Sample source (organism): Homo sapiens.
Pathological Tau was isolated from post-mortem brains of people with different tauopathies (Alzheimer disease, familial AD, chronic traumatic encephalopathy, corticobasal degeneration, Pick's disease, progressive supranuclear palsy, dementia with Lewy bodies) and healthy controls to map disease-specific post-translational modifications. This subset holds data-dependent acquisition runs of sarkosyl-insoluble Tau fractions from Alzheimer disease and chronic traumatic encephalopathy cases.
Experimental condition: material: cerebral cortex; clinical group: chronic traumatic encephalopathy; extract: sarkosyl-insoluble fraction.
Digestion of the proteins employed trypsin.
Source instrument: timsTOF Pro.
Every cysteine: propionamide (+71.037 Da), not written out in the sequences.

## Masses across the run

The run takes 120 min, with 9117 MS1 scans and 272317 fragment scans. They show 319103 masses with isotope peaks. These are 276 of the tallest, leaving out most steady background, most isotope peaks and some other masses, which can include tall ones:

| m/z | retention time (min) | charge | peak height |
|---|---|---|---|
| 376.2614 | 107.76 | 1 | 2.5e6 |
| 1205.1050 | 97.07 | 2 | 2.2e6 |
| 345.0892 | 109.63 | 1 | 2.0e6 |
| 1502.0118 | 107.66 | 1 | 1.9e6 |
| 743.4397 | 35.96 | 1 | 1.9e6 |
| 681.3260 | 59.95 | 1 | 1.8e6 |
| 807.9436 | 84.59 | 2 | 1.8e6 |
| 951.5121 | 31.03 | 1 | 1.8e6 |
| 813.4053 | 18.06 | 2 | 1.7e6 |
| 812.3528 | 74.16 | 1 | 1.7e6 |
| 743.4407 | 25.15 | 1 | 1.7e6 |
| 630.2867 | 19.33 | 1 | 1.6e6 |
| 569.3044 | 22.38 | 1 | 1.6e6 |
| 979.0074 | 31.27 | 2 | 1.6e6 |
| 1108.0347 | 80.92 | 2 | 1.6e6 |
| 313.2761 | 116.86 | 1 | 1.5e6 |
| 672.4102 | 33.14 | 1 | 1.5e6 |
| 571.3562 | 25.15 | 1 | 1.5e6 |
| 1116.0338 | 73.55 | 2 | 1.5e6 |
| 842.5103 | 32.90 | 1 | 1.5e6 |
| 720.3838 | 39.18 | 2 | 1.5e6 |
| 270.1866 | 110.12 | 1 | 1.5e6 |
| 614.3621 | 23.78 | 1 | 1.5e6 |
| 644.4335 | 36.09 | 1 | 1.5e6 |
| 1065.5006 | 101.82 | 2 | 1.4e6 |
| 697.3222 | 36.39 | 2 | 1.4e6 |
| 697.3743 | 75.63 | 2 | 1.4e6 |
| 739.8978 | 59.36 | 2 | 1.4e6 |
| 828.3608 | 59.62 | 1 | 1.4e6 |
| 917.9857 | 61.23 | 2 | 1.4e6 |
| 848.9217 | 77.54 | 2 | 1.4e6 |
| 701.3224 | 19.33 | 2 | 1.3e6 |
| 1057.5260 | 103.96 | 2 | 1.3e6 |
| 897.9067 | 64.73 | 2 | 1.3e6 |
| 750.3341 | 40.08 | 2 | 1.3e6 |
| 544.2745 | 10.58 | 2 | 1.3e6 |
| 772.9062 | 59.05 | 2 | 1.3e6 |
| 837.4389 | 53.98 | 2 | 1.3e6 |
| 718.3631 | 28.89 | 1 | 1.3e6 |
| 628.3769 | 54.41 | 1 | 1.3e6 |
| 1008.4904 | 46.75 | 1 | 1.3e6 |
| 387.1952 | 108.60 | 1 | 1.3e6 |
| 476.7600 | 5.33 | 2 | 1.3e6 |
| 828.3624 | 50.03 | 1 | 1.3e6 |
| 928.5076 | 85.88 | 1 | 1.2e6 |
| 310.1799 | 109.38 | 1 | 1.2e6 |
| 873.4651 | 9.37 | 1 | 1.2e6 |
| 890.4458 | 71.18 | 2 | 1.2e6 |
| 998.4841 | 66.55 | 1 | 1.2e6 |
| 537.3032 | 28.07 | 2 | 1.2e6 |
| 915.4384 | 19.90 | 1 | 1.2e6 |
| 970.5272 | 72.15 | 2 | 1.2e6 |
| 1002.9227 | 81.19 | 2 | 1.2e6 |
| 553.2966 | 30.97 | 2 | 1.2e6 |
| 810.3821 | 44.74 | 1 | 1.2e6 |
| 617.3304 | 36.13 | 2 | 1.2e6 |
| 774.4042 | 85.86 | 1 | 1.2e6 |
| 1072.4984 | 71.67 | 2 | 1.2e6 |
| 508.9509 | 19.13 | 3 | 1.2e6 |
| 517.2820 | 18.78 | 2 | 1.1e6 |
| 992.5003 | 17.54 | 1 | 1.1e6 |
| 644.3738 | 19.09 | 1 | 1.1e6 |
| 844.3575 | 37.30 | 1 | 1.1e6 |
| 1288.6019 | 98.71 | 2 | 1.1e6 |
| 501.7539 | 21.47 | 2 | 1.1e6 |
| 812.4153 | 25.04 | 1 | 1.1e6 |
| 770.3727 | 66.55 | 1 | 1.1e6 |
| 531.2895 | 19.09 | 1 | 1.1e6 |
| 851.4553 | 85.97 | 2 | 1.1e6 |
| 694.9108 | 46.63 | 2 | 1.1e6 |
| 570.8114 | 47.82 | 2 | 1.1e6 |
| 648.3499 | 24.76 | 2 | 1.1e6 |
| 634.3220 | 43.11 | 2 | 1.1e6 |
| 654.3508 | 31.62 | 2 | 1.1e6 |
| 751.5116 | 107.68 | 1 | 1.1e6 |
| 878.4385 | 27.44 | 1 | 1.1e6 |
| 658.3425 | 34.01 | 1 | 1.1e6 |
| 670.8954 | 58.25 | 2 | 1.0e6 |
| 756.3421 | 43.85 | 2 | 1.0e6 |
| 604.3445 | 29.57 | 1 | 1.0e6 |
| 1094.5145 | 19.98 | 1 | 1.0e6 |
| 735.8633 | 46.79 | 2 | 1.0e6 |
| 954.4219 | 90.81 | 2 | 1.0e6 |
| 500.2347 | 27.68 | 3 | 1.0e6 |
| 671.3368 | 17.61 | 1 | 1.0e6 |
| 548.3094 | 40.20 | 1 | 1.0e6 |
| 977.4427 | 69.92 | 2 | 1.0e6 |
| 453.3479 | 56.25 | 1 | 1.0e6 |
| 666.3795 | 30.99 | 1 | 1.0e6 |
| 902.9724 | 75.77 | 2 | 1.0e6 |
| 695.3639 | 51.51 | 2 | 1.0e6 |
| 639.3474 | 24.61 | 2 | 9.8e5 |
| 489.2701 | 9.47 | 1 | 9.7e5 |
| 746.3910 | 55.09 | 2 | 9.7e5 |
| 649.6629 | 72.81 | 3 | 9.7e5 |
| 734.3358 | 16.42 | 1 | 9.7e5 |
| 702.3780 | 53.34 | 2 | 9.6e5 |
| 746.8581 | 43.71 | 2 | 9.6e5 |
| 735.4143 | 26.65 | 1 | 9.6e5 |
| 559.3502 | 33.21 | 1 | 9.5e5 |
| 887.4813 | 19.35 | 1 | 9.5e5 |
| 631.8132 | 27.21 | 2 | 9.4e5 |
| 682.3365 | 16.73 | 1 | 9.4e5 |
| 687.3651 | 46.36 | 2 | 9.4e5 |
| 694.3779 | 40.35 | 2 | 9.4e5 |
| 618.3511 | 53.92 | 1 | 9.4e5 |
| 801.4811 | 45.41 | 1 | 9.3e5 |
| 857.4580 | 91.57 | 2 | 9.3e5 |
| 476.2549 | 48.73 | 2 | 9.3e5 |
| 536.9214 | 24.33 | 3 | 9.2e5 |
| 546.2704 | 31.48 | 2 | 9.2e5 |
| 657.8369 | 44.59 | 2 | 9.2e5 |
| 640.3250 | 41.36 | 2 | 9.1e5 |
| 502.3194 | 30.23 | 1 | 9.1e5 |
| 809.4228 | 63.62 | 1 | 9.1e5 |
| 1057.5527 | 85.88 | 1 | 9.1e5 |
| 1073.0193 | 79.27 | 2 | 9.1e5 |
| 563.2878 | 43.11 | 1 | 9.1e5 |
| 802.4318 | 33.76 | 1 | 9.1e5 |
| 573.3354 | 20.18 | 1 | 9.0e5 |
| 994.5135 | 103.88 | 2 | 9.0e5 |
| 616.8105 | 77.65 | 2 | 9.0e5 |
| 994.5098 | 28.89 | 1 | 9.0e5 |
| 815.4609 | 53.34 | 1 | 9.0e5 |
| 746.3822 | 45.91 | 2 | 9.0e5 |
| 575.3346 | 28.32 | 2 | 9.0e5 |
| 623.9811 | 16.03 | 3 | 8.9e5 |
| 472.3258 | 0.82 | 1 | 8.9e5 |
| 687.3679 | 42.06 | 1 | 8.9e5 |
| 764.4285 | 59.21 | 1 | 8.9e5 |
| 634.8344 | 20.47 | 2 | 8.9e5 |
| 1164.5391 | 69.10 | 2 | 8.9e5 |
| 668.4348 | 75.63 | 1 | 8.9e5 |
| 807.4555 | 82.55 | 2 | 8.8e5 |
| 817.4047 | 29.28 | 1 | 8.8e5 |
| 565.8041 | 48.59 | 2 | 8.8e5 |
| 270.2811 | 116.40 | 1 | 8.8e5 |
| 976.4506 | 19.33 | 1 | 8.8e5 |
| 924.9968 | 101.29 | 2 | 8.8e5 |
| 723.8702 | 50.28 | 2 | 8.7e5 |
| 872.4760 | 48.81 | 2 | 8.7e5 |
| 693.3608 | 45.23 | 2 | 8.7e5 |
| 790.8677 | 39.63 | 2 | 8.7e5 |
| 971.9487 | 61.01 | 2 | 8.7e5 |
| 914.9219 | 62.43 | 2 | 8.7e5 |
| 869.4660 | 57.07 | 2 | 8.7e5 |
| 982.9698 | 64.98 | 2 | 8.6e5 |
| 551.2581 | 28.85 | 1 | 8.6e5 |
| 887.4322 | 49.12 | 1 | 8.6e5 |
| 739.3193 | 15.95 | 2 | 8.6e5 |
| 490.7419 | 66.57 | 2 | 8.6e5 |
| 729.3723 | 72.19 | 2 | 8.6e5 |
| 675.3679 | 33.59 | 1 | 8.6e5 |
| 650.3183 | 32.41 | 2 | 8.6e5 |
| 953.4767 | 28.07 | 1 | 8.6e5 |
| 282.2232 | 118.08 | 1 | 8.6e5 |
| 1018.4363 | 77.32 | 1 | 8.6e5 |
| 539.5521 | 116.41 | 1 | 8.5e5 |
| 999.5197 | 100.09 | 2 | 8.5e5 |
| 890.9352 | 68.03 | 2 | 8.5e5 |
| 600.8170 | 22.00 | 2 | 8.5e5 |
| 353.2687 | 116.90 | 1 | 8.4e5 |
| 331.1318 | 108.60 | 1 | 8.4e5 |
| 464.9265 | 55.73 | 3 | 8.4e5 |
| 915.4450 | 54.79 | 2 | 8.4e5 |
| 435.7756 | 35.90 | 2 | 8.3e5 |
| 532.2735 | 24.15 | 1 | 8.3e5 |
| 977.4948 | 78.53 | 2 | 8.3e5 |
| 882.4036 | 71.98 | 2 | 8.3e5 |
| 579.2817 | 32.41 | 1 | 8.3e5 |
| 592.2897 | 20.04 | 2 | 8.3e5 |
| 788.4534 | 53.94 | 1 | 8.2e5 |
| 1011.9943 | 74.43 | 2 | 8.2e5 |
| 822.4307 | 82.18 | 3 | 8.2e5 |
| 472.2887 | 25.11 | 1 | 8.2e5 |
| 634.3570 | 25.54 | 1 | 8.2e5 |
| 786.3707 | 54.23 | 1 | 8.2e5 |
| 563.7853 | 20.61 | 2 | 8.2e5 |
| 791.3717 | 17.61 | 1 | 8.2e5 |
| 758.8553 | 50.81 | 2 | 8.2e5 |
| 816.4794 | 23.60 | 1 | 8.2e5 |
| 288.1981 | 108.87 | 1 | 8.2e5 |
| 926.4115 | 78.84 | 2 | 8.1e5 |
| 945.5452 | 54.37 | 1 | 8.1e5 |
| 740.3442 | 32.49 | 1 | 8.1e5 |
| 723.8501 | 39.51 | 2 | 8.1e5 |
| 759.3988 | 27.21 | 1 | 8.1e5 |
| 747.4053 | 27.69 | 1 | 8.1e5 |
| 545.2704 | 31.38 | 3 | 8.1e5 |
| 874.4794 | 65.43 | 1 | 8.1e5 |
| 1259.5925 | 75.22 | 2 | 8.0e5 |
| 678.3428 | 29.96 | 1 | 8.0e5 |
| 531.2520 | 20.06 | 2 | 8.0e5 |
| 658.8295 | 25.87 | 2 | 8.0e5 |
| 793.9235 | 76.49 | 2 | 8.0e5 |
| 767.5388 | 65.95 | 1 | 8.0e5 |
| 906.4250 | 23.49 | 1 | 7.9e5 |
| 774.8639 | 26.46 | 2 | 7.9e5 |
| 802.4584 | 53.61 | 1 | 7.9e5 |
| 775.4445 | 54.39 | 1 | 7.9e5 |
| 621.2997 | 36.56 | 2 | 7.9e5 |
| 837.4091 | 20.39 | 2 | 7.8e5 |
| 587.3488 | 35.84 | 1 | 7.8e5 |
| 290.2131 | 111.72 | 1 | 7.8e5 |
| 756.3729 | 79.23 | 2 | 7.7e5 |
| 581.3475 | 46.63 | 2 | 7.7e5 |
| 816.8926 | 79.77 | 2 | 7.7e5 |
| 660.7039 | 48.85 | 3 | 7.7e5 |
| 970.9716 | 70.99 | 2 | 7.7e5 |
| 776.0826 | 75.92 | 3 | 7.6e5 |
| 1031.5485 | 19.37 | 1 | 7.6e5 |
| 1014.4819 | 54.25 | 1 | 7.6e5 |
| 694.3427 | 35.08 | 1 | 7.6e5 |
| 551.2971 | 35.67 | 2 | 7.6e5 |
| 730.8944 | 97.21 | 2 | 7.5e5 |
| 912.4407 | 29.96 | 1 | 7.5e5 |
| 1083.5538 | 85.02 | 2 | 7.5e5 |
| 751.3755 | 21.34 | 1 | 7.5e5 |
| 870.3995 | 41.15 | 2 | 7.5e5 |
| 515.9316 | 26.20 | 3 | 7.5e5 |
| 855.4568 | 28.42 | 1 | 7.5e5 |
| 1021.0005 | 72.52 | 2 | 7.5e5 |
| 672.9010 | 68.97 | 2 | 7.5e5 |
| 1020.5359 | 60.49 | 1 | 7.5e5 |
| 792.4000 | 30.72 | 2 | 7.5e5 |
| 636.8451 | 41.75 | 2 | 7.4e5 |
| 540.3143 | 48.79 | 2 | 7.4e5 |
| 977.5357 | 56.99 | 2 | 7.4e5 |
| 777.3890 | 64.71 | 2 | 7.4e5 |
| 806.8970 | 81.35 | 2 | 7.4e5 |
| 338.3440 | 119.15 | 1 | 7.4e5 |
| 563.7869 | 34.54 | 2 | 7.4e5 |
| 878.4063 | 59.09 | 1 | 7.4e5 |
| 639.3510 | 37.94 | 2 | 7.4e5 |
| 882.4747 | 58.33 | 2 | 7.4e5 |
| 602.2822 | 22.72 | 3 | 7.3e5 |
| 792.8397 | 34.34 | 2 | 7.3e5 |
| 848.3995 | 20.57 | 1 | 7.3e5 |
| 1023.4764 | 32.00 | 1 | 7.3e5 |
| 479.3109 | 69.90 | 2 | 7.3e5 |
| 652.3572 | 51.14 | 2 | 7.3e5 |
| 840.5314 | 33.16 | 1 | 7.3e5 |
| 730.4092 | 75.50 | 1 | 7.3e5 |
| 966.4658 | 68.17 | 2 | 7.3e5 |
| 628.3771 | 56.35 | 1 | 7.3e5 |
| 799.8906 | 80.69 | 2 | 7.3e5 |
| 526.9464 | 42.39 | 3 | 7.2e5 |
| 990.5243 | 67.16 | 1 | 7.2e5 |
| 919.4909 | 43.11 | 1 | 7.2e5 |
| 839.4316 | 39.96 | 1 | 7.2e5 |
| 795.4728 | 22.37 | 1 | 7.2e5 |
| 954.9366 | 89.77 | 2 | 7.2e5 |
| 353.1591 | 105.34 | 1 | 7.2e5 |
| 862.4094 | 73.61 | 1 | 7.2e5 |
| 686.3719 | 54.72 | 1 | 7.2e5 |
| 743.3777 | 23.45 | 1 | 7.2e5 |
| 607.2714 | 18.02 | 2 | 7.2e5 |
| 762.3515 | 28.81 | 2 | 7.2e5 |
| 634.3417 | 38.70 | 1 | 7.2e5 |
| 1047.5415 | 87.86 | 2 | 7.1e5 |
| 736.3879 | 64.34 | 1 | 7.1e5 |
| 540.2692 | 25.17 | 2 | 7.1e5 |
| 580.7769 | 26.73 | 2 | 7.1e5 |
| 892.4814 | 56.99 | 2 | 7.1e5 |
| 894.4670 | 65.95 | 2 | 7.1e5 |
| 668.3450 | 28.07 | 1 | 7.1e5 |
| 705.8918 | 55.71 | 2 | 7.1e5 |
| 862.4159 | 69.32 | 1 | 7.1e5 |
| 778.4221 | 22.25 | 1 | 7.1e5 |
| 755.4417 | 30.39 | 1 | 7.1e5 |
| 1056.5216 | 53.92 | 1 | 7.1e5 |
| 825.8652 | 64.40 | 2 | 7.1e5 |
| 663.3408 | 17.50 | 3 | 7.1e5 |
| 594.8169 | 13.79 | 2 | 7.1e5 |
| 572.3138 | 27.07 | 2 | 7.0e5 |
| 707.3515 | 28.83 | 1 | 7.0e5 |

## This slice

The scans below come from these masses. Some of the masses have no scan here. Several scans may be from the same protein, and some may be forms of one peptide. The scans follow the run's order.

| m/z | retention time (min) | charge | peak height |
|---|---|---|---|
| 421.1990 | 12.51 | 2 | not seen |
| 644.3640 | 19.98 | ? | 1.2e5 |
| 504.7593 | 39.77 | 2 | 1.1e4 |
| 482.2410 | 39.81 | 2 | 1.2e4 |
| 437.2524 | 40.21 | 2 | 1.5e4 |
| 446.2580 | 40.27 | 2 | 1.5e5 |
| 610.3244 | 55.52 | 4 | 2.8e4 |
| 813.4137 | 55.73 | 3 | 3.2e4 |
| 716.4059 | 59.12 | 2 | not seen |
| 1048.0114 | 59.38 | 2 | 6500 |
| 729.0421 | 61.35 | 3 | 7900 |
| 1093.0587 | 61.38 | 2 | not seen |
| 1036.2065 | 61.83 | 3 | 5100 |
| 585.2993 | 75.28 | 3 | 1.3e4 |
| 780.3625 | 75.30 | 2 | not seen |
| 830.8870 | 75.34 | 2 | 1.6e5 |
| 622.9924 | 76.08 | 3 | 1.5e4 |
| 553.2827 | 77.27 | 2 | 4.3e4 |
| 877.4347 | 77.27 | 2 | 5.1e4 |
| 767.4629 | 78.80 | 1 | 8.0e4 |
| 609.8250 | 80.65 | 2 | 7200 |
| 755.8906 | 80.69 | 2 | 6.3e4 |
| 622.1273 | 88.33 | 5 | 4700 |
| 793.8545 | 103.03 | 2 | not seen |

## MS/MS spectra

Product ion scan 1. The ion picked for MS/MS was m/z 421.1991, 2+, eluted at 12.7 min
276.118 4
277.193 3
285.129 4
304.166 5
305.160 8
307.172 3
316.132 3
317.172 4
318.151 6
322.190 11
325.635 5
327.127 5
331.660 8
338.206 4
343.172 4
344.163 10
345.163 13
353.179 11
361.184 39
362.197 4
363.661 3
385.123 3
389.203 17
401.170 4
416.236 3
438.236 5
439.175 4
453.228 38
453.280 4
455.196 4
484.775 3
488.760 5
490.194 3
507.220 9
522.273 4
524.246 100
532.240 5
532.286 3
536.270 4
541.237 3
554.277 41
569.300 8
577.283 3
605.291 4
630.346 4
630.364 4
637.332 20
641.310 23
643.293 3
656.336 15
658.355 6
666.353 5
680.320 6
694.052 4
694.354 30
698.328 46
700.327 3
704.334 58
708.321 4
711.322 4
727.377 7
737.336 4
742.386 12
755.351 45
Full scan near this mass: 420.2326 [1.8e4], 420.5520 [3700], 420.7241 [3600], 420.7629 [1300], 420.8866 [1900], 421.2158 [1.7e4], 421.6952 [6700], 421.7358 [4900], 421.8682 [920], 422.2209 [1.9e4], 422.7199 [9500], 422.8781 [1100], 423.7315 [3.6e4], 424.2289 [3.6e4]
Peptide call: M(ox)GLYGER (prob. 99%)
Protein: Aspartate aminotransferase, mitochondrial (GOT2, P00505)
Fragment ions: y(2) = 304.166; b(3) = 318.151; y(3)-H2O = 343.172; y(3)-NH3 = 344.163; y(3) = 361.184; precursor-CH4SO^2 = 389.203; y(4)-NH3 = 507.220; y(4) = 524.246; y(5) = 637.332; y(6) = 694.354

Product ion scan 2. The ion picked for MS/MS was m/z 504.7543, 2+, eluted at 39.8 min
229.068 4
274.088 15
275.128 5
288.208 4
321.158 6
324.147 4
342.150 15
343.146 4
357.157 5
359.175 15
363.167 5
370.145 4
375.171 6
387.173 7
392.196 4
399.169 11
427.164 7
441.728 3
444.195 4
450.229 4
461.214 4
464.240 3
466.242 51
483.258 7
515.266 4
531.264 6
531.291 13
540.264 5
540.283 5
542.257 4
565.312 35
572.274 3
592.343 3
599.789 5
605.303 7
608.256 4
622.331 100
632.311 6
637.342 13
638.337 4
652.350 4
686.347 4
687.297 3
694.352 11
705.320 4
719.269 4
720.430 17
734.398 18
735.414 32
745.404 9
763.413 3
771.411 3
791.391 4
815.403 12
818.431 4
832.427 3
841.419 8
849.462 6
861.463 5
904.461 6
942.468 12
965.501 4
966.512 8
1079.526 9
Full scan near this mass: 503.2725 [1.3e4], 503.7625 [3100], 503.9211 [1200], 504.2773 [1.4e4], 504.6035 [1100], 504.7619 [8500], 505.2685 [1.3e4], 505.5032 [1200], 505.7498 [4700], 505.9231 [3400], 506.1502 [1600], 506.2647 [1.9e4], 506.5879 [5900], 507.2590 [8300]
Peptide call: (fo)-MNLGVGAYR (prob. 85%); else other (prob. 15%)
Protein: Aspartate aminotransferase, mitochondrial (GOT2, P00505)
Fragment ions: b(2) = 274.088; y(2)-NH3 = 321.158; a(3) = 359.175; b(3)-NH3 = 370.145; b(3) = 387.173; y(3)-NH3 = 392.196; b(4)-NH3 = 427.164; b(4) = 444.195; y(4) = 466.242; y(5) = 565.312; y(6)-NH3 = 605.303; y(6) = 622.331; y(7) = 735.414; y(8)-NH3 = 832.427; y(8) = 849.462

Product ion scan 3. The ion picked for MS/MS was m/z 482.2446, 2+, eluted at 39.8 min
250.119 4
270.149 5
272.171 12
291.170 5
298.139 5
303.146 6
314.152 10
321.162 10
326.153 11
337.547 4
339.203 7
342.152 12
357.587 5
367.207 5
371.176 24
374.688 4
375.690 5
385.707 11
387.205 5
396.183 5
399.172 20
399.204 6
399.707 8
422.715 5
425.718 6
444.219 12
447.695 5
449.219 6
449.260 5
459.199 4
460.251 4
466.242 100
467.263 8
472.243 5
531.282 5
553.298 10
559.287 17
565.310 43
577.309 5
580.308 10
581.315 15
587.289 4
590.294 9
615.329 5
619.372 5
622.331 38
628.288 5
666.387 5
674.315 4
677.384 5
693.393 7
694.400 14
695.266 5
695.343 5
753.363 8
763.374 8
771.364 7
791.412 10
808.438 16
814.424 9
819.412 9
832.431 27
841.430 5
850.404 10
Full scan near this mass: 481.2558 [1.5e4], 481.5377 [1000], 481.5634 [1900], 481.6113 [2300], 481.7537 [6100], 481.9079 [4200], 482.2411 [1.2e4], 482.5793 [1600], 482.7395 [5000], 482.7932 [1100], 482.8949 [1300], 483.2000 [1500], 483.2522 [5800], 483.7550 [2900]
Peptide call: MN(-nh3)LGVGAYR (prob. 35%); else other (prob. 65%)
Protein: Aspartate aminotransferase, mitochondrial (GOT2, P00505), if the peptide is right
Fragment ions: a(3) = 314.152; y(2)-NH3 = 321.162; b(3) = 342.152; a(4) = 371.176; b(4) = 399.172; y(4)-NH3 = 449.219; y(4) = 466.242; y(5) = 565.310; y(6) = 622.331; b(8)-H2O = 771.364; y(8) = 832.431

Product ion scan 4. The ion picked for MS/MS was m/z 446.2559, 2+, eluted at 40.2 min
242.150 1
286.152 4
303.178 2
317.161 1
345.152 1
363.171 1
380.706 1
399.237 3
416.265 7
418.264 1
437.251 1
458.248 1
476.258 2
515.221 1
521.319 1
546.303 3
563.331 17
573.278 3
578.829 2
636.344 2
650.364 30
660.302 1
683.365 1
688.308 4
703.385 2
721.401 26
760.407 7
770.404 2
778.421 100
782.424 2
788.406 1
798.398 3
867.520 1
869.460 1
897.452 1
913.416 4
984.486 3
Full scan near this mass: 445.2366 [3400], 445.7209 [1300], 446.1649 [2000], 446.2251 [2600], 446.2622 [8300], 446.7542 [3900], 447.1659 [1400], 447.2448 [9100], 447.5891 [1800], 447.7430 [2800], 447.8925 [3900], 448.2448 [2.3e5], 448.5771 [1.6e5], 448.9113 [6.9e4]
Peptide call: IGASFLQR (prob. 99%)
Protein: Aspartate aminotransferase, mitochondrial (GOT2, P00505)
Fragment ions: b(3) = 242.150; y(2)-NH3 = 286.152; y(2) = 303.178; y(7)-H2O^2 = 380.706; y(3)-NH3 = 399.237; y(3) = 416.265; precursor-H2O^2 = 437.251; b(5) = 476.258; y(4)-NH3 = 546.303; y(4) = 563.331; y(5) = 650.364; y(6)-H2O = 703.385; y(6) = 721.401; y(7)-H2O = 760.407; y(7) = 778.421

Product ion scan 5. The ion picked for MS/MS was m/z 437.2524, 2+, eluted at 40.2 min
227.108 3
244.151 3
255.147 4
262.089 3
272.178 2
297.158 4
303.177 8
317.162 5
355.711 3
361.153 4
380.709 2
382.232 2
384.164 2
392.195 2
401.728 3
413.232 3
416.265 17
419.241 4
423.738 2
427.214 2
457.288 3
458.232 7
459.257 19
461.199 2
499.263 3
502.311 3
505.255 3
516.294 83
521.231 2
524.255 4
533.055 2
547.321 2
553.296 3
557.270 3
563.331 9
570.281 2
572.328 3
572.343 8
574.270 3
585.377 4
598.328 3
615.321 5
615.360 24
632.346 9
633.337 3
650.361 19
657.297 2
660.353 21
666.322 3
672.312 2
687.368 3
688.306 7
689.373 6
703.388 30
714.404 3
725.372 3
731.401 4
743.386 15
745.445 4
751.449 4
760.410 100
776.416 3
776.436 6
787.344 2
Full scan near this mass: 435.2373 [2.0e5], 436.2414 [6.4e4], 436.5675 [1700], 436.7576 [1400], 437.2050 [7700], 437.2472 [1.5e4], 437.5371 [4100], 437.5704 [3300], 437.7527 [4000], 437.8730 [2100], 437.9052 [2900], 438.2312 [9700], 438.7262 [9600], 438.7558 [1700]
Relative to scan 4, the neutral mass is about 18.01 Da lighter. Shared peaks include scan 4's y(2), y(3) and y(4). Shifted by that mass: scan 4's y(5) to 632.346, y(6) to 703.388, y(7) to 760.410.
Peptide call: IGAS(-h2o)FLQR (prob. 55%); else other (prob. 45%)
Protein: Aspartate aminotransferase, mitochondrial (GOT2, P00505), if the peptide is right
Fragment ions: y(2) = 303.177; y(7)^2 = 380.709; y(3) = 416.265; y(4) = 563.331; y(5)-NH3 = 615.321; y(5) = 632.346; y(6) = 703.388; y(7)-NH3 = 743.386; y(7) = 760.410

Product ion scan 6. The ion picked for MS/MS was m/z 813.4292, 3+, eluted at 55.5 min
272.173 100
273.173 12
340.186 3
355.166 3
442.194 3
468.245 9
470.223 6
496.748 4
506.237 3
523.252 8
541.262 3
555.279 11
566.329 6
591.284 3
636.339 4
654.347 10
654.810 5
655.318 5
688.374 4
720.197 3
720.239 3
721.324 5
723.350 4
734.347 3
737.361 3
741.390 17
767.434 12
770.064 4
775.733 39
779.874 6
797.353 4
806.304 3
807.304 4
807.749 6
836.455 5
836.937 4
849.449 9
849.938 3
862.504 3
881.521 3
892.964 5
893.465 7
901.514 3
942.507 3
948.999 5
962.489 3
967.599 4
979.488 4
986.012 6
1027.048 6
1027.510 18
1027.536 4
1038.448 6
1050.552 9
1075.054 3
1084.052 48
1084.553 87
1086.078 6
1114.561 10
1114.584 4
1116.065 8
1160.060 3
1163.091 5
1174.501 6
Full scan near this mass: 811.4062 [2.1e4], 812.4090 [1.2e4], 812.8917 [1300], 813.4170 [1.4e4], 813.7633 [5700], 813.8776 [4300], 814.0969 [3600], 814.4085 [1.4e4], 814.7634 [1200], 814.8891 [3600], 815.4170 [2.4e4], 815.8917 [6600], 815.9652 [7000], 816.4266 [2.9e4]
Peptide call: IPEQSVLLLHACAHNPTGVDPR (prob. 99%)
Protein: Aspartate aminotransferase, mitochondrial (GOT2, P00505)
Fragment ions: y(2) = 272.173; b(3) = 340.186; internal PEQS = 442.194; b(4) = 468.245; internal PTGVD = 470.223; y(9)^2 = 496.748; internal PEQSV = 541.262; b(5) = 555.279; b(6)-H2O = 636.339; b(6) = 654.347; y(12)^2 = 654.810; y(12)^2 iso1 = 655.318; b(12)^2 = 688.374; y(13)^2 = 723.350; y(7) = 741.390; b(7) = 767.434; y(21)^3 = 775.733; y(14)^2 = 779.874; precursor-NH3^3 = 807.749; b(15)^2 = 849.449; b(8)-H2O = 862.504; y(16)^2 = 892.964; y(16)^2 iso1 = 893.465; y(17)^2 = 942.507; y(18)^2 = 986.012; b(20)-H2O^2 = 1075.054; b(20)^2 = 1084.052; b(20)^2 iso1 = 1084.553; y(20)^2 = 1114.561; y(21)^2 = 1163.091

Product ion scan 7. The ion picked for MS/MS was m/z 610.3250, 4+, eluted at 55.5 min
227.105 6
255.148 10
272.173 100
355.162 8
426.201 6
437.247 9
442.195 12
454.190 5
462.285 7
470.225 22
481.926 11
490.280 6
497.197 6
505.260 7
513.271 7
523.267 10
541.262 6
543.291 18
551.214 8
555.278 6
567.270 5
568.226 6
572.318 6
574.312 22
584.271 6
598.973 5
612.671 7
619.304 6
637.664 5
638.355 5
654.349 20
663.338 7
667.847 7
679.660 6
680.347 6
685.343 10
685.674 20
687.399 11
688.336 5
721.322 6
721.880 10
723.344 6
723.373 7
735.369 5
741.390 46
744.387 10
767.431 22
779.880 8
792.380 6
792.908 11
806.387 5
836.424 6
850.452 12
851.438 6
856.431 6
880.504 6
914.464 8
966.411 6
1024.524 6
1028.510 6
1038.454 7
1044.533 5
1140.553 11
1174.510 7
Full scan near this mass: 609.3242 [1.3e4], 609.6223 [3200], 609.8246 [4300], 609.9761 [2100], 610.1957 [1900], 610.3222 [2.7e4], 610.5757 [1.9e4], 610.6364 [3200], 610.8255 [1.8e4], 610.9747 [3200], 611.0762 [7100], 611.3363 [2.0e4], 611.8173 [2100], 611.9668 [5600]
Same neutral mass as scan 6, in a different charge state and at about the same time. The peaks in common include scan 6's b(5), b(6), b(7), y(2), y(7), y(13)^2 and y(14)^2.
Peptide call: IPEQSVLLLHACAHNPTGVDPR (prob. 90%)
Protein: Aspartate aminotransferase, mitochondrial (GOT2, P00505)
Fragment ions: y(2)-NH3 = 255.148; y(2) = 272.173; internal PEQ = 355.162; internal PEQS = 442.195; internal HACA = 454.190; internal PTGVD = 470.225; y(10)-H2O^2 = 523.267; internal PEQSV = 541.262; y(5) = 543.291; b(5) = 555.278; b(16)^3 = 598.973; b(6) = 654.349; y(13)^2 = 723.344; y(7)-H2O = 723.373; y(7) = 741.390; b(7) = 767.431; y(14)^2 = 779.880; y(15)^2 = 836.424; b(8) = 880.504

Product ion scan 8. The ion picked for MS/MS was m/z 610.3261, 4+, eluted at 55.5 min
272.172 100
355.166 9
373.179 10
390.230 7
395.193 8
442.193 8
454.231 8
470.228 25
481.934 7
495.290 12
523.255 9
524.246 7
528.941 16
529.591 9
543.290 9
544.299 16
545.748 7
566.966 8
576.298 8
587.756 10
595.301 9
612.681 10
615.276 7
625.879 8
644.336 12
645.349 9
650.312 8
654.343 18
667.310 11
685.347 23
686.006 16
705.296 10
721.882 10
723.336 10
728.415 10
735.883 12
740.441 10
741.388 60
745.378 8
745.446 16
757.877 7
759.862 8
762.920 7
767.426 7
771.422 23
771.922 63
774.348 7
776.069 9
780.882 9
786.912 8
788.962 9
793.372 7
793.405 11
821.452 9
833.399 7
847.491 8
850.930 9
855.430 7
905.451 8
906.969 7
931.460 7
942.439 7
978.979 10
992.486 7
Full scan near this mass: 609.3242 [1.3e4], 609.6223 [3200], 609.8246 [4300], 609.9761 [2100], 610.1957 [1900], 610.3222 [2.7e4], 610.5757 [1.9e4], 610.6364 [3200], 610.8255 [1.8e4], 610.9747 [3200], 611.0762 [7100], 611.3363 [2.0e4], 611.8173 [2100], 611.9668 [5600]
Same precursor as scan 7 and at about the same time. Recurring here: scan 7's b(6), b(7), y(2), y(5), y(7) and y(13)^2.
Peptide call: IPEQSVLLLHACAHNPTGVDPR (prob. 90%)
Protein: Aspartate aminotransferase, mitochondrial (GOT2, P00505)
Fragment ions: y(2) = 272.172; internal PEQS = 442.193; y(10)-H2O^2 = 523.255; y(5) = 543.290; y(6) = 644.336; b(6) = 654.343; y(13)^2 = 723.336; y(7) = 741.388; b(7) = 767.426; y(8) = 855.430; y(9) = 992.486

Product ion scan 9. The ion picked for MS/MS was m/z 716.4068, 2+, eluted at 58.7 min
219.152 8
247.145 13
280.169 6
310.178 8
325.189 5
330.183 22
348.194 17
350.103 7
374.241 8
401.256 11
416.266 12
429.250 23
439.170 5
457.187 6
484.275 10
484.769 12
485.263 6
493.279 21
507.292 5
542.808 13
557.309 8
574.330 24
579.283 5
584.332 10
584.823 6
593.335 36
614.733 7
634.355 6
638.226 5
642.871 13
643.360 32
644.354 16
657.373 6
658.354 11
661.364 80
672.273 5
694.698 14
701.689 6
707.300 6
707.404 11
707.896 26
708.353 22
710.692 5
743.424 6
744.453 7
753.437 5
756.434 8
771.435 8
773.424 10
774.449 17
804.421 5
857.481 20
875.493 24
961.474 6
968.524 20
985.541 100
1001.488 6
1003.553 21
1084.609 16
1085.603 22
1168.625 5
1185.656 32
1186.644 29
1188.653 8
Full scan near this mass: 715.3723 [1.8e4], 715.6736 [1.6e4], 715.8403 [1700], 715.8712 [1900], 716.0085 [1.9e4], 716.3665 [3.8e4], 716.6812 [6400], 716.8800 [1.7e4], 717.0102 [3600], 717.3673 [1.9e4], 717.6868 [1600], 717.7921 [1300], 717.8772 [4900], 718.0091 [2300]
Peptide call: unknown

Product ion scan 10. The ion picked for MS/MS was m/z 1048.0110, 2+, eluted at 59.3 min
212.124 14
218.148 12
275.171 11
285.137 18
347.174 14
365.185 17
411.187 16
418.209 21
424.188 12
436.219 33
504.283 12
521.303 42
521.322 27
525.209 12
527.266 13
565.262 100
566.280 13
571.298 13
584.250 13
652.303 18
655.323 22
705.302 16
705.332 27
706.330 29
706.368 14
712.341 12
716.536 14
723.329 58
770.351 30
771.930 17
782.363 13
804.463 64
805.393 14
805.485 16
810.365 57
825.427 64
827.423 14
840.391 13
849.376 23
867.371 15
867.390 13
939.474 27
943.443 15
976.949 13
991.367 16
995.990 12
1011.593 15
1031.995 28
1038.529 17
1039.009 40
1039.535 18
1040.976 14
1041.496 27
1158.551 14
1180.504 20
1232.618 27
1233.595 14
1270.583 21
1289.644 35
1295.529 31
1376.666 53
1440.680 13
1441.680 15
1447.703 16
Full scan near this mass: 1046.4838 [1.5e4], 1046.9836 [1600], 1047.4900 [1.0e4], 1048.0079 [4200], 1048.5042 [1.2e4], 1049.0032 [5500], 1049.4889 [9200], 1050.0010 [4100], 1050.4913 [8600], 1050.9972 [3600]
Peptide call: HFIEQGINVCLCQSYAK (prob. 99%)
Protein: Aspartate aminotransferase, mitochondrial (GOT2, P00505)
Fragment ions: y(2) = 218.148; b(2) = 285.137; b(4) = 527.266; b(5) = 655.323; b(6) = 712.341; y(6) = 770.351; b(13)-H2O^2 = 805.393; b(7) = 825.427; y(14)-H2O^2 = 840.391; b(14)-NH3^2 = 849.376; b(8) = 939.474; b(9) = 1038.529; precursor-H2O^2 = 1039.009; b(9) iso1 = 1039.535; y(10) = 1270.583; y(12) = 1440.680; y(12) iso1 = 1441.680

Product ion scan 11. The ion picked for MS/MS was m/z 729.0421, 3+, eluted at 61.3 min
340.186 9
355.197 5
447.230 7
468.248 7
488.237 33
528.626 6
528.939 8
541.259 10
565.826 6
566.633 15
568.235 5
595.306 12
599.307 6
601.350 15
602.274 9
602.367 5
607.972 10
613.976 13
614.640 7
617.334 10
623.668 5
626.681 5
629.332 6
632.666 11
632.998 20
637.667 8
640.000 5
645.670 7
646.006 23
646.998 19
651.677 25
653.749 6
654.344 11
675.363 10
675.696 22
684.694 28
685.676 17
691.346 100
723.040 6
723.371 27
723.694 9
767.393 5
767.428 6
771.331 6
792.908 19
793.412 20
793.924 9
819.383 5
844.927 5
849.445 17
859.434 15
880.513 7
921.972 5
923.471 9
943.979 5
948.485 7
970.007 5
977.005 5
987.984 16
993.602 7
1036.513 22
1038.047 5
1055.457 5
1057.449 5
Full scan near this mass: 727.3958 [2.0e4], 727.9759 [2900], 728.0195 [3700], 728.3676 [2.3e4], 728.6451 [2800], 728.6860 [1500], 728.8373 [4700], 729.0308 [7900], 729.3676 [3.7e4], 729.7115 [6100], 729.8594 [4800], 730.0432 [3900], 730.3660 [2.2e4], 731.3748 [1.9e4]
Compared with scan 6, the neutral mass is about 253.16 Da lighter. The peaks in common include scan 6's b(3), b(4), b(6), b(7) and b(15)^2. Moved by the same mass, divided by the ion's charge: that scan's y(7) to 488.237 (y(5) here), y(18)^2 to 859.434 (y(16)^2 here), y(20)^2 to 987.984 (y(18)^2 here), y(21)^2 to 1036.513 (y(19)^2 here), y(21)^3 to 691.346 (y(19)^3 here).
Peptide call: IPEQSVLLLHACAHNPTGVD (prob. 99%)
Protein: Aspartate aminotransferase, mitochondrial (GOT2, P00505)
Fragment ions: b(3) = 340.186; internal PTGV = 355.197; b(4) = 468.248; y(5) = 488.237; internal PEQSV = 541.259; b(10)^2 = 565.826; b(11)^2 = 601.350; y(6) = 602.274; b(6) = 654.344; y(19)^3 = 691.346; precursor-H2O^3 = 723.040; precursor-NH3^3 = 723.371; b(7) = 767.428; b(15)^2 = 849.445; y(16)^2 = 859.434; b(8) = 880.513; y(17)^2 = 923.471; b(17)^2 = 948.485; b(18)^2 = 977.005; y(18)^2 = 987.984; b(9) = 993.602; y(19)^2 = 1036.513; y(10) = 1055.457

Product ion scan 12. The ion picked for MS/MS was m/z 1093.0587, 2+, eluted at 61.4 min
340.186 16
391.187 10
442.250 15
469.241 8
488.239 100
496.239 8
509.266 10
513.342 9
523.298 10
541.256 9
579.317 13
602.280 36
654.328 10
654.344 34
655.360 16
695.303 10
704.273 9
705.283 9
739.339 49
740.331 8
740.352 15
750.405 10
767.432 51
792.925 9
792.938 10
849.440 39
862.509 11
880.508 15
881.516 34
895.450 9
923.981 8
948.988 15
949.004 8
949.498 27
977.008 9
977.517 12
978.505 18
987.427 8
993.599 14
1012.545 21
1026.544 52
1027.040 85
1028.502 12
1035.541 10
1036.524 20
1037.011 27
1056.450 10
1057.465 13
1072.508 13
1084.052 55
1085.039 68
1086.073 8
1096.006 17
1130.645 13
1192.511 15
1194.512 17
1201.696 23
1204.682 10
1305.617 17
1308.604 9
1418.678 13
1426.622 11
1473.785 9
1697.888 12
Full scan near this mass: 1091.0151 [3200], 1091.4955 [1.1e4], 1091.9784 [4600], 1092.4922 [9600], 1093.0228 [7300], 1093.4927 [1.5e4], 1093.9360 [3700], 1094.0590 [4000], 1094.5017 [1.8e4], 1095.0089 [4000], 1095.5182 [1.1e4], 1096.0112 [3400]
The same neutral mass as scan 11, in a different charge state and at about the same time. The peaks in common include that scan's b(7), b(8), b(9), b(15)^2, b(18)^2, y(5), y(6) and y(19)^2.
Peptide call: IPEQSVLLLHACAHNPTGVD (prob. 99%)
Protein: Aspartate aminotransferase, mitochondrial (GOT2, P00505)
Fragment ions: b(3) = 340.186; y(4) = 391.187; y(5) = 488.239; y(6) = 602.280; b(6) = 654.344; y(7) = 739.339; b(7)-NH3 = 750.405; b(7) = 767.432; b(15)^2 = 849.440; b(8)-H2O = 862.509; b(8) = 880.508; b(18)^2 = 977.008; b(18)^2 iso1 = 977.517; b(9) = 993.599; b(19)^2 = 1026.544; b(19)^2 iso1 = 1027.040; y(19)^2 = 1036.524; precursor-H2O^2 = 1084.052; b(10) = 1130.645; y(11) = 1192.511; b(11) = 1201.696; y(12) = 1305.617; y(13) = 1418.678; b(15) = 1697.888

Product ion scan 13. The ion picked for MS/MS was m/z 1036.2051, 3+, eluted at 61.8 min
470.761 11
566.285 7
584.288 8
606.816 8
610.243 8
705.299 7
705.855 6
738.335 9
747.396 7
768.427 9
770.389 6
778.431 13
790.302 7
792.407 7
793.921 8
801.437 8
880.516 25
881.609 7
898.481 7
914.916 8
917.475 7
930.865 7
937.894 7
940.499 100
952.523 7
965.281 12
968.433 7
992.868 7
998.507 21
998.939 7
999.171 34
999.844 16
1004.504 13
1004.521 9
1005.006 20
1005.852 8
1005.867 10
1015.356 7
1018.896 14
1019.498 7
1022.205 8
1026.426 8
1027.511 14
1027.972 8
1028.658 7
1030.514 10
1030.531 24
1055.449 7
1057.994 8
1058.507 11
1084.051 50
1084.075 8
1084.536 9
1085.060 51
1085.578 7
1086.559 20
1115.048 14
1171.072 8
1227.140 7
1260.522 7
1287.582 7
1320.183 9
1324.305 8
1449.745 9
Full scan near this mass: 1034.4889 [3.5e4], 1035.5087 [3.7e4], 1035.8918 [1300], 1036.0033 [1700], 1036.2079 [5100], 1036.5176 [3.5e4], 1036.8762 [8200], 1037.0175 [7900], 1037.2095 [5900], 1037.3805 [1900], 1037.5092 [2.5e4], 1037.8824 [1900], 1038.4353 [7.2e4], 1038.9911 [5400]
Relative to scan 6, this peptide measures about 668.33 Da heavier. Recurring here: that scan's b(20)^2. Shifted by that mass, divided by the ion's charge: that scan's y(2) to 940.499 (y(7) here), y(16)^2 to 1227.140 (y(21)^2 here), y(18)^2 to 1320.183 (y(23)^2 here), y(21)^3 to 998.507 (y(26)^3 here).
Peptide call: IPEQSVLLLHACAHNPTGVDPRPEQWK (prob. 60%); else other (prob. 40%)
Protein: Aspartate aminotransferase, mitochondrial (GOT2, P00505), if the peptide is right
Fragment ions: y(7)^2 = 470.761; b(14)^2 = 792.407; b(8) = 880.516; y(7) = 940.499; y(26)^3 = 998.507; precursor-NH3^3 = 1030.531; b(20)^2 = 1084.051; y(21)^2 = 1227.140; y(23)^2 = 1320.183

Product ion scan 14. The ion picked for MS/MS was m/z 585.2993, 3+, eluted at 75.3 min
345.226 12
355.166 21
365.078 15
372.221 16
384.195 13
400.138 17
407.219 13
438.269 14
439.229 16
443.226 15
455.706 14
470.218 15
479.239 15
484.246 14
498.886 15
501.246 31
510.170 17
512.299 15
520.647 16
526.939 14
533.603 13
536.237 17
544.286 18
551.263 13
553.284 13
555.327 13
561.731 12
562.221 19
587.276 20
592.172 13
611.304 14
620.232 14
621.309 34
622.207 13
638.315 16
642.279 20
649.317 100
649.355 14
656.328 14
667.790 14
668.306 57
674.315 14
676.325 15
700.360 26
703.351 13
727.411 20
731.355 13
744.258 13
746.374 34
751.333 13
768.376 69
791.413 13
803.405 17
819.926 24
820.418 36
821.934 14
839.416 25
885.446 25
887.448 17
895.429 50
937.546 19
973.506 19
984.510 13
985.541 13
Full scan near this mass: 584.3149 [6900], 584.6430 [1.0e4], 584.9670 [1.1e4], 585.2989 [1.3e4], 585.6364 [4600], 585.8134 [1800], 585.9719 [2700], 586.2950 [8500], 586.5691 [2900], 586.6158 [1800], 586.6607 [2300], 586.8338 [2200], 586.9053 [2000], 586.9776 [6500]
Peptide call: DKEYLPIGGLAEFCK (prob. 99%)
Protein: Aspartate aminotransferase, mitochondrial (GOT2, P00505)
Fragment ions: b(3)-H2O = 355.166; internal PIGGL = 438.269; b(4) = 536.237; y(10)-H2O^2 = 544.286; y(10)^2 = 553.284; b(5) = 649.317; y(5) = 668.306; b(6) = 746.374; y(14)^2 = 819.926; y(7)-H2O = 820.418; y(8) = 895.429; b(9) = 973.506

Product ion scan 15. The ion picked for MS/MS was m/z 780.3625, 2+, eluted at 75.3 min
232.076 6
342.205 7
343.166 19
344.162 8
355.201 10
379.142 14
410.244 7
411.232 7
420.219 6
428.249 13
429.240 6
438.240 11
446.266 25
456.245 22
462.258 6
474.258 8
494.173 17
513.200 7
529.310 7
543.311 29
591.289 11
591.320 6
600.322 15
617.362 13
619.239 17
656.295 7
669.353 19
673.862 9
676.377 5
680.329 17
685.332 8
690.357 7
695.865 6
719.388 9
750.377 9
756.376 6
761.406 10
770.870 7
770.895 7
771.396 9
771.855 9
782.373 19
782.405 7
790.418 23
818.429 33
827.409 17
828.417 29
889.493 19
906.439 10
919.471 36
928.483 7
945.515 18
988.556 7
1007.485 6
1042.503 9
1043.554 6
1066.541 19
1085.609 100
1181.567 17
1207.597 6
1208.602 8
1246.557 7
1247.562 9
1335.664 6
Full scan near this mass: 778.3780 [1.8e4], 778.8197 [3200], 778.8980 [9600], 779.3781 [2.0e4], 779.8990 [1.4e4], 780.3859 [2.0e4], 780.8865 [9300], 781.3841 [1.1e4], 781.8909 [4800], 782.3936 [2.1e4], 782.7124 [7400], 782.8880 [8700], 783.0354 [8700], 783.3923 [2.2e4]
Peptide call: CGFDFTGAVEDISK (prob. 99%)
Protein: Aspartate aminotransferase, mitochondrial (GOT2, P00505)
Fragment ions: b(2) = 232.076; b(3) = 379.142; y(4) = 462.258; b(4) = 494.173; y(5) = 591.289; y(6) = 690.357; y(7) = 761.406; precursor-NH3^2 = 771.855; y(8) = 818.429; y(9) = 919.471; y(10) = 1066.541; y(11) = 1181.567

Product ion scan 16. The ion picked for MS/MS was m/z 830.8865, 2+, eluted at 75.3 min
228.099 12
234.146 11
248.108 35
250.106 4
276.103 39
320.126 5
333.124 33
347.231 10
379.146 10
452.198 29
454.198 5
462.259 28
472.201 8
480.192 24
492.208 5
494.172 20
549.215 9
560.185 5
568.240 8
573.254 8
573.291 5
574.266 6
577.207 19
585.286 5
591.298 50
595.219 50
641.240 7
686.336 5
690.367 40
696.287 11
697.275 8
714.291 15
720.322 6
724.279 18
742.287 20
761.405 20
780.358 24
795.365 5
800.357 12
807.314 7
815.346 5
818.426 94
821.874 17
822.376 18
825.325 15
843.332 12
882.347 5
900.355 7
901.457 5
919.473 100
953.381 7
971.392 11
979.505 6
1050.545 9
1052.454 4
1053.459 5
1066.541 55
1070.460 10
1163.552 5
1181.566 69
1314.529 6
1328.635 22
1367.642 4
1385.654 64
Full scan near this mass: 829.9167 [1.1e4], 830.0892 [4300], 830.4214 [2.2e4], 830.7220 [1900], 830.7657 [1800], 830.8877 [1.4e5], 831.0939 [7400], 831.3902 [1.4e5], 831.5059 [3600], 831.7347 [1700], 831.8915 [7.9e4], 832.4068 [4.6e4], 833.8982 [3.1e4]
Relative to scan 15, this peptide measures about 101.05 Da heavier. Shared peaks include that scan's y(4), y(5), y(6), y(7), y(8), y(9), y(10) and y(11). Moved by the same mass: that scan's b(2) to 333.124 (b(3) here), b(3) to 480.192 (b(4) here), b(4) to 595.219 (b(5) here).
Peptide call: TCGFDFTGAVEDISK (prob. 99%)
Protein: Aspartate aminotransferase, mitochondrial (GOT2, P00505)
Fragment ions: y(2) = 234.146; a(2) = 248.108; b(2) = 276.103; internal GFD = 320.126; b(3) = 333.124; y(3) = 347.231; internal CGF = 379.146; a(4) = 452.198; y(4) = 462.259; b(4) = 480.192; internal CGFD = 494.172; y(5)-H2O = 573.291; y(5)-NH3 = 574.266; b(5)-H2O = 577.207; y(5) = 591.298; b(5) = 595.219; y(6) = 690.367; a(6) = 714.291; b(6)-H2O = 724.279; b(6) = 742.287; y(7) = 761.405; y(14)^2 = 780.358; y(8) = 818.426; precursor-H2O^2 = 821.874; precursor-NH3^2 = 822.376; b(7)-H2O = 825.325; b(7) = 843.332; b(8)-H2O = 882.347; b(8) = 900.355; y(9)-H2O = 901.457; y(9) = 919.473; b(9)-H2O = 953.381; b(9) = 971.392; b(10)-H2O = 1052.454; b(10)-H2O iso1 = 1053.459; y(10) = 1066.541; b(10) = 1070.460; y(11)-H2O = 1163.552; y(11) = 1181.566; b(12) = 1314.529; y(12) = 1328.635; y(13)-H2O = 1367.642; y(13) = 1385.654

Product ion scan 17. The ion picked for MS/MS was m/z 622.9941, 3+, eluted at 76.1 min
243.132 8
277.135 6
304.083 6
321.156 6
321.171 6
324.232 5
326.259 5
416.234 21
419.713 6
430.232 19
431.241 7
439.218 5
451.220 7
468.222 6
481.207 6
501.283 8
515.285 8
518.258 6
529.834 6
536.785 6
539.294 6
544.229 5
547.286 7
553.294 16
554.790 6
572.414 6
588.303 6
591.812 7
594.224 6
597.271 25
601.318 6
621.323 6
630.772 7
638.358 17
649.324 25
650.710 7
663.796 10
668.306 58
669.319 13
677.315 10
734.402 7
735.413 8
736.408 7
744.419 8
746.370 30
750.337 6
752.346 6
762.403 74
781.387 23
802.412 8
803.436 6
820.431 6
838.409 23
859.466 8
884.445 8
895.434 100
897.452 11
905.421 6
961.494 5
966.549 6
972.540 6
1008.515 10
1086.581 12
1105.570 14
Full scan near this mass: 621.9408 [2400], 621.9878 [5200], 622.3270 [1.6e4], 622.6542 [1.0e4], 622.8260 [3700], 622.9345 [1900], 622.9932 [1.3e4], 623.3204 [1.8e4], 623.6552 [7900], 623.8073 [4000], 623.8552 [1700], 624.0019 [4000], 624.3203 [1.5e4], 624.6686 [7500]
Compared with scan 14, the neutral mass is about 113.08 Da heavier. The peaks in common include that scan's y(5), y(8) and y(10)^2. Moved by the same mass: scan 14's b(4) to 649.324 (b(5) here), b(5) to 762.403 (b(6) here), b(6) to 859.466 (b(7) here), b(9) to 1086.581 (b(10) here).
Peptide call: LDKEYLPIGGLAEFCK (prob. 99%)
Protein: Aspartate aminotransferase, mitochondrial (GOT2, P00505)
Fragment ions: y(2) = 321.156; y(7)^2 = 419.713; b(7)^2 = 430.232; y(8)-H2O^2 = 439.218; y(3) = 468.222; b(9)^2 = 515.285; y(10)^2 = 553.294; y(4) = 597.271; y(11)-NH3^2 = 601.318; a(5) = 621.323; b(5) = 649.324; y(5) = 668.306; b(6) = 762.403; y(6) = 781.387; y(7) = 838.409; b(7) = 859.466; y(8) = 895.434; b(8) = 972.540; y(9) = 1008.515; b(10) = 1086.581; y(10) = 1105.570

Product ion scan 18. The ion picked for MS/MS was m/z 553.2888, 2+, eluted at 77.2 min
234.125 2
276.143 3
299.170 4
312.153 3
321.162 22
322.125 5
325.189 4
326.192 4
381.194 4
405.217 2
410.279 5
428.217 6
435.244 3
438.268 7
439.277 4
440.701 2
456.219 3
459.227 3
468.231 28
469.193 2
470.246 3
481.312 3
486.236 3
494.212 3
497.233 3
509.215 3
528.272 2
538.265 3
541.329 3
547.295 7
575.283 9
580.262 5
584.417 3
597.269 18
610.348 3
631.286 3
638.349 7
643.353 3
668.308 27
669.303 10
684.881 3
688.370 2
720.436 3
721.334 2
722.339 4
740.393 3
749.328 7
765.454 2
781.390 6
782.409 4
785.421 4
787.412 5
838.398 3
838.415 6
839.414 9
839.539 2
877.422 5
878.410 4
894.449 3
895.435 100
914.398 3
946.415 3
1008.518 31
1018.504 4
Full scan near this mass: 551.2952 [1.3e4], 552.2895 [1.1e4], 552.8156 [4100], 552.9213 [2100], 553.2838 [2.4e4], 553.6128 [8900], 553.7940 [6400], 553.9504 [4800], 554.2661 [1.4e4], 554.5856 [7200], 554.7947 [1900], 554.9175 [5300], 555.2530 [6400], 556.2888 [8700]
Compared with scan 14, the neutral mass is about 648.31 Da lighter. Shared peaks include that scan's y(5) and y(8). Shifted by that mass: scan 14's b(9) to 325.189 (b(4) here).
Peptide call: PIGGLAEFCK (prob. 99%)
Protein: Aspartate aminotransferase, mitochondrial (GOT2, P00505)
Fragment ions: internal GGLA = 299.170; y(2) = 321.162; internal FC = 322.125; b(4) = 325.189; a(5) = 410.279; b(5) = 438.268; y(3) = 468.231; y(4) = 597.269; b(7) = 638.349; y(5) = 668.308; y(6) = 781.390; b(8) = 785.421; y(7) = 838.415; y(8)-H2O = 877.422; y(8)-NH3 = 878.410; y(8) = 895.435; y(9) = 1008.518

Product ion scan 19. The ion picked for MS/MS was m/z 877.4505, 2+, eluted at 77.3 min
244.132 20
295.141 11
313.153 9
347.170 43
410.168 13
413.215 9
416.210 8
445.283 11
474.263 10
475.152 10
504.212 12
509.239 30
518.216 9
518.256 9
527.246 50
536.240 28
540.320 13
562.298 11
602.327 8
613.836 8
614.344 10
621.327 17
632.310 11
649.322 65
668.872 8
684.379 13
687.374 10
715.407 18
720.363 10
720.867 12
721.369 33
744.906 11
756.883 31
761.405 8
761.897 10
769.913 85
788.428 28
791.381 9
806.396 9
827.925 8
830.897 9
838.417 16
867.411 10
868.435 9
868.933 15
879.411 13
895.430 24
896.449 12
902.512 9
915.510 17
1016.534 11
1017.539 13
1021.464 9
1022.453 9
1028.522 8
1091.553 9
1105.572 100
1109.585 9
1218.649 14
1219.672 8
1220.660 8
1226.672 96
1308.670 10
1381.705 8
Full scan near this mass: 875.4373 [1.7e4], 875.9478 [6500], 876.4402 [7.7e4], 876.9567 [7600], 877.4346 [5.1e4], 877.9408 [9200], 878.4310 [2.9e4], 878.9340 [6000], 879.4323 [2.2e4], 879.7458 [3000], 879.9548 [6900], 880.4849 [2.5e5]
Same neutral mass as scan 14, in a different charge state, but 2 min later. The peaks in common include that scan's b(4), b(5) and y(8).
Peptide call: DKEYLPIGGLAEFCK (prob. 85%); else other (prob. 15%)
Protein: Aspartate aminotransferase, mitochondrial (GOT2, P00505)
Fragment ions: b(2) = 244.132; b(4)-H2O = 518.216; b(4) = 536.240; a(5) = 621.327; b(5) = 649.322; y(7) = 838.417; precursor-H2O^2 = 868.435; precursor-NH3^2 = 868.933; y(8) = 895.430; y(10) = 1105.572; y(11) = 1218.649; y(12) = 1381.705

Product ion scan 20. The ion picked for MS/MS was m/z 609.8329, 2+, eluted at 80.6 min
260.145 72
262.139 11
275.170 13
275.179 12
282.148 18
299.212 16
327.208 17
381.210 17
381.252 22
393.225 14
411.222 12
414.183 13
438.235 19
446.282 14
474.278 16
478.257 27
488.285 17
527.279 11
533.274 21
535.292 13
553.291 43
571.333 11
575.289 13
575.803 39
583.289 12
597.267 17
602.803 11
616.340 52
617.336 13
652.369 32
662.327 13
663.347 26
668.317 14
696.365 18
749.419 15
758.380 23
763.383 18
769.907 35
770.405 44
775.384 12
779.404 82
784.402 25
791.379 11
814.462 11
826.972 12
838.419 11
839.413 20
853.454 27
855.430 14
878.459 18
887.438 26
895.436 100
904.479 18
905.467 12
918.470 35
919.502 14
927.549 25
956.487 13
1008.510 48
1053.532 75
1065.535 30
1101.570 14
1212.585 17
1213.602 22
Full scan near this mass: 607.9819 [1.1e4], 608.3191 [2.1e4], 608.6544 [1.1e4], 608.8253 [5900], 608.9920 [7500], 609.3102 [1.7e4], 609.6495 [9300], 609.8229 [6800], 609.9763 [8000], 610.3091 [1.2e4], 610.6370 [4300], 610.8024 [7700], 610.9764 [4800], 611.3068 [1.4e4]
Relative to scan 18, the neutral mass is about 113.09 Da heavier. Recurring here: scan 18's y(4), y(5), y(7), y(8) and y(9).
Peptide call: LPIGGLAEFCK (prob. 99%)
Protein: Aspartate aminotransferase, mitochondrial (GOT2, P00505)
Fragment ions: b(4) = 381.252; y(10)^2 = 553.291; y(4) = 597.267; y(5) = 668.317; y(6)-H2O = 763.383; y(7) = 838.419; y(8) = 895.436; y(9) = 1008.510

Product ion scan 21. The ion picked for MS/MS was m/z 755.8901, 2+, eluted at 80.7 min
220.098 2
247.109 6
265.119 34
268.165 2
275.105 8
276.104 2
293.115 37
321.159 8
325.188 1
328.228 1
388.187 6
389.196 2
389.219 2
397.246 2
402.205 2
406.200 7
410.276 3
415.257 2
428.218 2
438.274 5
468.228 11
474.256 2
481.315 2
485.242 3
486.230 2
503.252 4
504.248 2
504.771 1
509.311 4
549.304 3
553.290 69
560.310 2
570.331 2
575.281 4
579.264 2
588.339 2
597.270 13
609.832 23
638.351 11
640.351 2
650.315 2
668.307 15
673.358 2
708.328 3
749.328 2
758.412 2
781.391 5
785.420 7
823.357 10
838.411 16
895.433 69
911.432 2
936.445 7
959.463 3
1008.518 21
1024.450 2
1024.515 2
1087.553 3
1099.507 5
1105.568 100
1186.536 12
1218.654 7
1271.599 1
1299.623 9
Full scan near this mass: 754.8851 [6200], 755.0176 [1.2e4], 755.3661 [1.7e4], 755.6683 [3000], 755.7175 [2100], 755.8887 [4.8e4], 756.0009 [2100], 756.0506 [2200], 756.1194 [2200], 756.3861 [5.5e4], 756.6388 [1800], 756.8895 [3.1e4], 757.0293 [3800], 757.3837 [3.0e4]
Relative to scan 14, the neutral mass is about 243.11 Da lighter. Shared peaks include that scan's y(5), y(8) and y(10)^2. Shifted by that mass: that scan's b(5) to 406.200 (b(3) here), b(6) to 503.252 (b(4) here).
Peptide call: EYLPIGGLAEFCK (prob. 99%)
Protein: Aspartate aminotransferase, mitochondrial (GOT2, P00505)
Fragment ions: a(2) = 265.119; internal PIG = 268.165; b(2)-H2O = 275.105; b(2) = 293.115; y(2) = 321.159; internal PIGG = 325.188; b(3)-H2O = 388.187; b(3) = 406.200; internal PIGGL = 438.274; y(3) = 468.228; b(4)-H2O = 485.242; b(4) = 503.252; internal PIGGLA = 509.311; y(10)^2 = 553.290; y(4)-H2O = 579.264; y(4) = 597.270; y(11)^2 = 609.832; y(5) = 668.307; b(6) = 673.358; y(6) = 781.391; y(7) = 838.411; y(8) = 895.433; y(9) = 1008.518; y(10)-H2O = 1087.553; y(10) = 1105.568; y(11) = 1218.654

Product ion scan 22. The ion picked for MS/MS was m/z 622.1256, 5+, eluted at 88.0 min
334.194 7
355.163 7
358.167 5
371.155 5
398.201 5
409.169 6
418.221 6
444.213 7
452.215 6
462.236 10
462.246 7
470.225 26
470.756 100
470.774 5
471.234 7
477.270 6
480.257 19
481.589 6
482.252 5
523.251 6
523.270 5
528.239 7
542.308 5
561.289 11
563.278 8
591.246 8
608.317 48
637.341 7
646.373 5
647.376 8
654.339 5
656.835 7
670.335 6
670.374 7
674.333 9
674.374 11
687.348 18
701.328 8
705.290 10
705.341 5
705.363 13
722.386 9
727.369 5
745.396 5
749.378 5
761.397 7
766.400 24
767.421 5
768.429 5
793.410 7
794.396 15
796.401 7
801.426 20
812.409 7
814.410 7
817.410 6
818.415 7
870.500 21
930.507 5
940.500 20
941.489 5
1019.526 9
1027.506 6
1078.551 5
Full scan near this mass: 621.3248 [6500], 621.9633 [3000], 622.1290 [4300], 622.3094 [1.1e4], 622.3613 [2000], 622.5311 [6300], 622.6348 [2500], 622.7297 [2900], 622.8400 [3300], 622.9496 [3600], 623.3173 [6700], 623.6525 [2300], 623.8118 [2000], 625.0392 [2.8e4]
Compared with scan 8, this peptide measures about 668.32 Da heavier. The peaks in common include that scan's b(6) and b(7). Moved by the same mass: that scan's y(2) to 940.500 (y(7) here).
Peptide call: IPEQSVLLLHACAHNPTGVDPRPEQWK (prob. 90%)
Protein: Aspartate aminotransferase, mitochondrial (GOT2, P00505)
Fragment ions: internal PEQ = 355.163; y(7)-NH3^2 = 462.236; internal PTGVD = 470.225; y(7)^2 = 470.756; internal PRPE = 480.257; internal PRPEQ = 608.317; b(6) = 654.339; y(11)^2 = 656.835; y(5) = 687.348; y(18)^3 = 705.341; y(12)^2 = 705.363; b(7) = 767.421; internal PRPEQW = 794.396; y(21)^3 = 818.415; y(7) = 940.500

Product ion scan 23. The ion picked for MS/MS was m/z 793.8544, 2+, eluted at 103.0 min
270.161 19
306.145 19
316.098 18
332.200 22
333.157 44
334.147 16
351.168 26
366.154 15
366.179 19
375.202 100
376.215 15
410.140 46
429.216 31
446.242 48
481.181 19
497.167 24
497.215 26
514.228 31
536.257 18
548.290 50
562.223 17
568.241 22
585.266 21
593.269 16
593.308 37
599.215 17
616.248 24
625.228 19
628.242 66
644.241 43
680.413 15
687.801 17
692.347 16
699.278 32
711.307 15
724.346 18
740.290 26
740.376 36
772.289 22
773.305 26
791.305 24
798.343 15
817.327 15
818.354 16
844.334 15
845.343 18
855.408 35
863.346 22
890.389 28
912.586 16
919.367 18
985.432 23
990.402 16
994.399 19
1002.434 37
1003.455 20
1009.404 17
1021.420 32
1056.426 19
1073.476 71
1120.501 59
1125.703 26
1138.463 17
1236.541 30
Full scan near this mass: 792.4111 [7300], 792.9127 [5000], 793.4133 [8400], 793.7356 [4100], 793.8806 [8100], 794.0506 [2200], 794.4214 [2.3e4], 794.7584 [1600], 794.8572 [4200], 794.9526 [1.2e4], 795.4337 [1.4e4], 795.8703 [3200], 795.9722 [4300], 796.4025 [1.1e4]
Peptide call: NLFAFFDM(ox)AYQGF (prob. 99%)
Protein: Aspartate aminotransferase, mitochondrial (GOT2, P00505)
Fragment ions: y(3)-H2O = 333.157; y(3) = 351.168; internal FAF = 366.179; b(3) = 375.202; internal FDM(ox) = 410.140; b(4)-NH3 = 429.216; b(4) = 446.242; internal DM(ox)AY = 497.167; y(4) = 514.228; y(5)-NH3 = 568.241; y(5) = 585.266; b(5) = 593.308; b(6) = 740.376; b(7) = 855.408; y(8) = 994.399; b(8) = 1002.434; b(9) = 1073.476; b(10) = 1236.541

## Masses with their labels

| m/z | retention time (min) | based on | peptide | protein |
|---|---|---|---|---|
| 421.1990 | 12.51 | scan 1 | M(ox)GLYGER | GOT2 |
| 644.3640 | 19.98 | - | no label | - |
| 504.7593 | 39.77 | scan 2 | (fo)-MNLGVGAYR | GOT2 |
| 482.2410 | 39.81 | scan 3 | MN(-nh3)LGVGAYR (only a guess) | GOT2, if the peptide is right |
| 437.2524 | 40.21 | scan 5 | IGAS(-h2o)FLQR (uncertain) | GOT2, if the peptide is right |
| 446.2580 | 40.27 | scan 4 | IGASFLQR | GOT2 |
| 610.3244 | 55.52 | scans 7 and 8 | IPEQSVLLLHACAHNPTGVDPR | GOT2 |
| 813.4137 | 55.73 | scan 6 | IPEQSVLLLHACAHNPTGVDPR | GOT2 |
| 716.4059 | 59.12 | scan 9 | no label | - |
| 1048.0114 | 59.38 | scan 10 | HFIEQGINVCLCQSYAK | GOT2 |
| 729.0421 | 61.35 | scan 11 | IPEQSVLLLHACAHNPTGVD | GOT2 |
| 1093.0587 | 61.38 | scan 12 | IPEQSVLLLHACAHNPTGVD | GOT2 |
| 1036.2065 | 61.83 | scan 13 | IPEQSVLLLHACAHNPTGVDPRPEQWK (uncertain) | GOT2, if the peptide is right |
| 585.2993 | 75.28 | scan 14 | DKEYLPIGGLAEFCK | GOT2 |
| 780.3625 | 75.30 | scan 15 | CGFDFTGAVEDISK | GOT2 |
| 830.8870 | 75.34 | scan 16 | TCGFDFTGAVEDISK | GOT2 |
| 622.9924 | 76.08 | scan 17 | LDKEYLPIGGLAEFCK | GOT2 |
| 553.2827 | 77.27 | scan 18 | PIGGLAEFCK | GOT2 |
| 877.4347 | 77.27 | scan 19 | DKEYLPIGGLAEFCK | GOT2 |
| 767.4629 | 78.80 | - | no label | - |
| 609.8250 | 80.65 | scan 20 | LPIGGLAEFCK | GOT2 |
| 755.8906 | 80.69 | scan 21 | EYLPIGGLAEFCK | GOT2 |
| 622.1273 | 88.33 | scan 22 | IPEQSVLLLHACAHNPTGVDPRPEQWK | GOT2 |
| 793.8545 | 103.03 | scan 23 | NLFAFFDM(ox)AYQGF | GOT2 |

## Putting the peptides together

- Scans 1, 2, 4, 6, 7, 8, 10, 11, 12, 14, 15, 16, 17, 18, 19, 20, 21, 22 and 23: 15 peptides of Aspartate aminotransferase, mitochondrial (GOT2, P00505). These scans cover residues 60-68, 92-107, 140-147, 186-227, 237-249, 263-279 and 281-287 of its 430 residues. Scans 3, 5 and 13 may belong here too.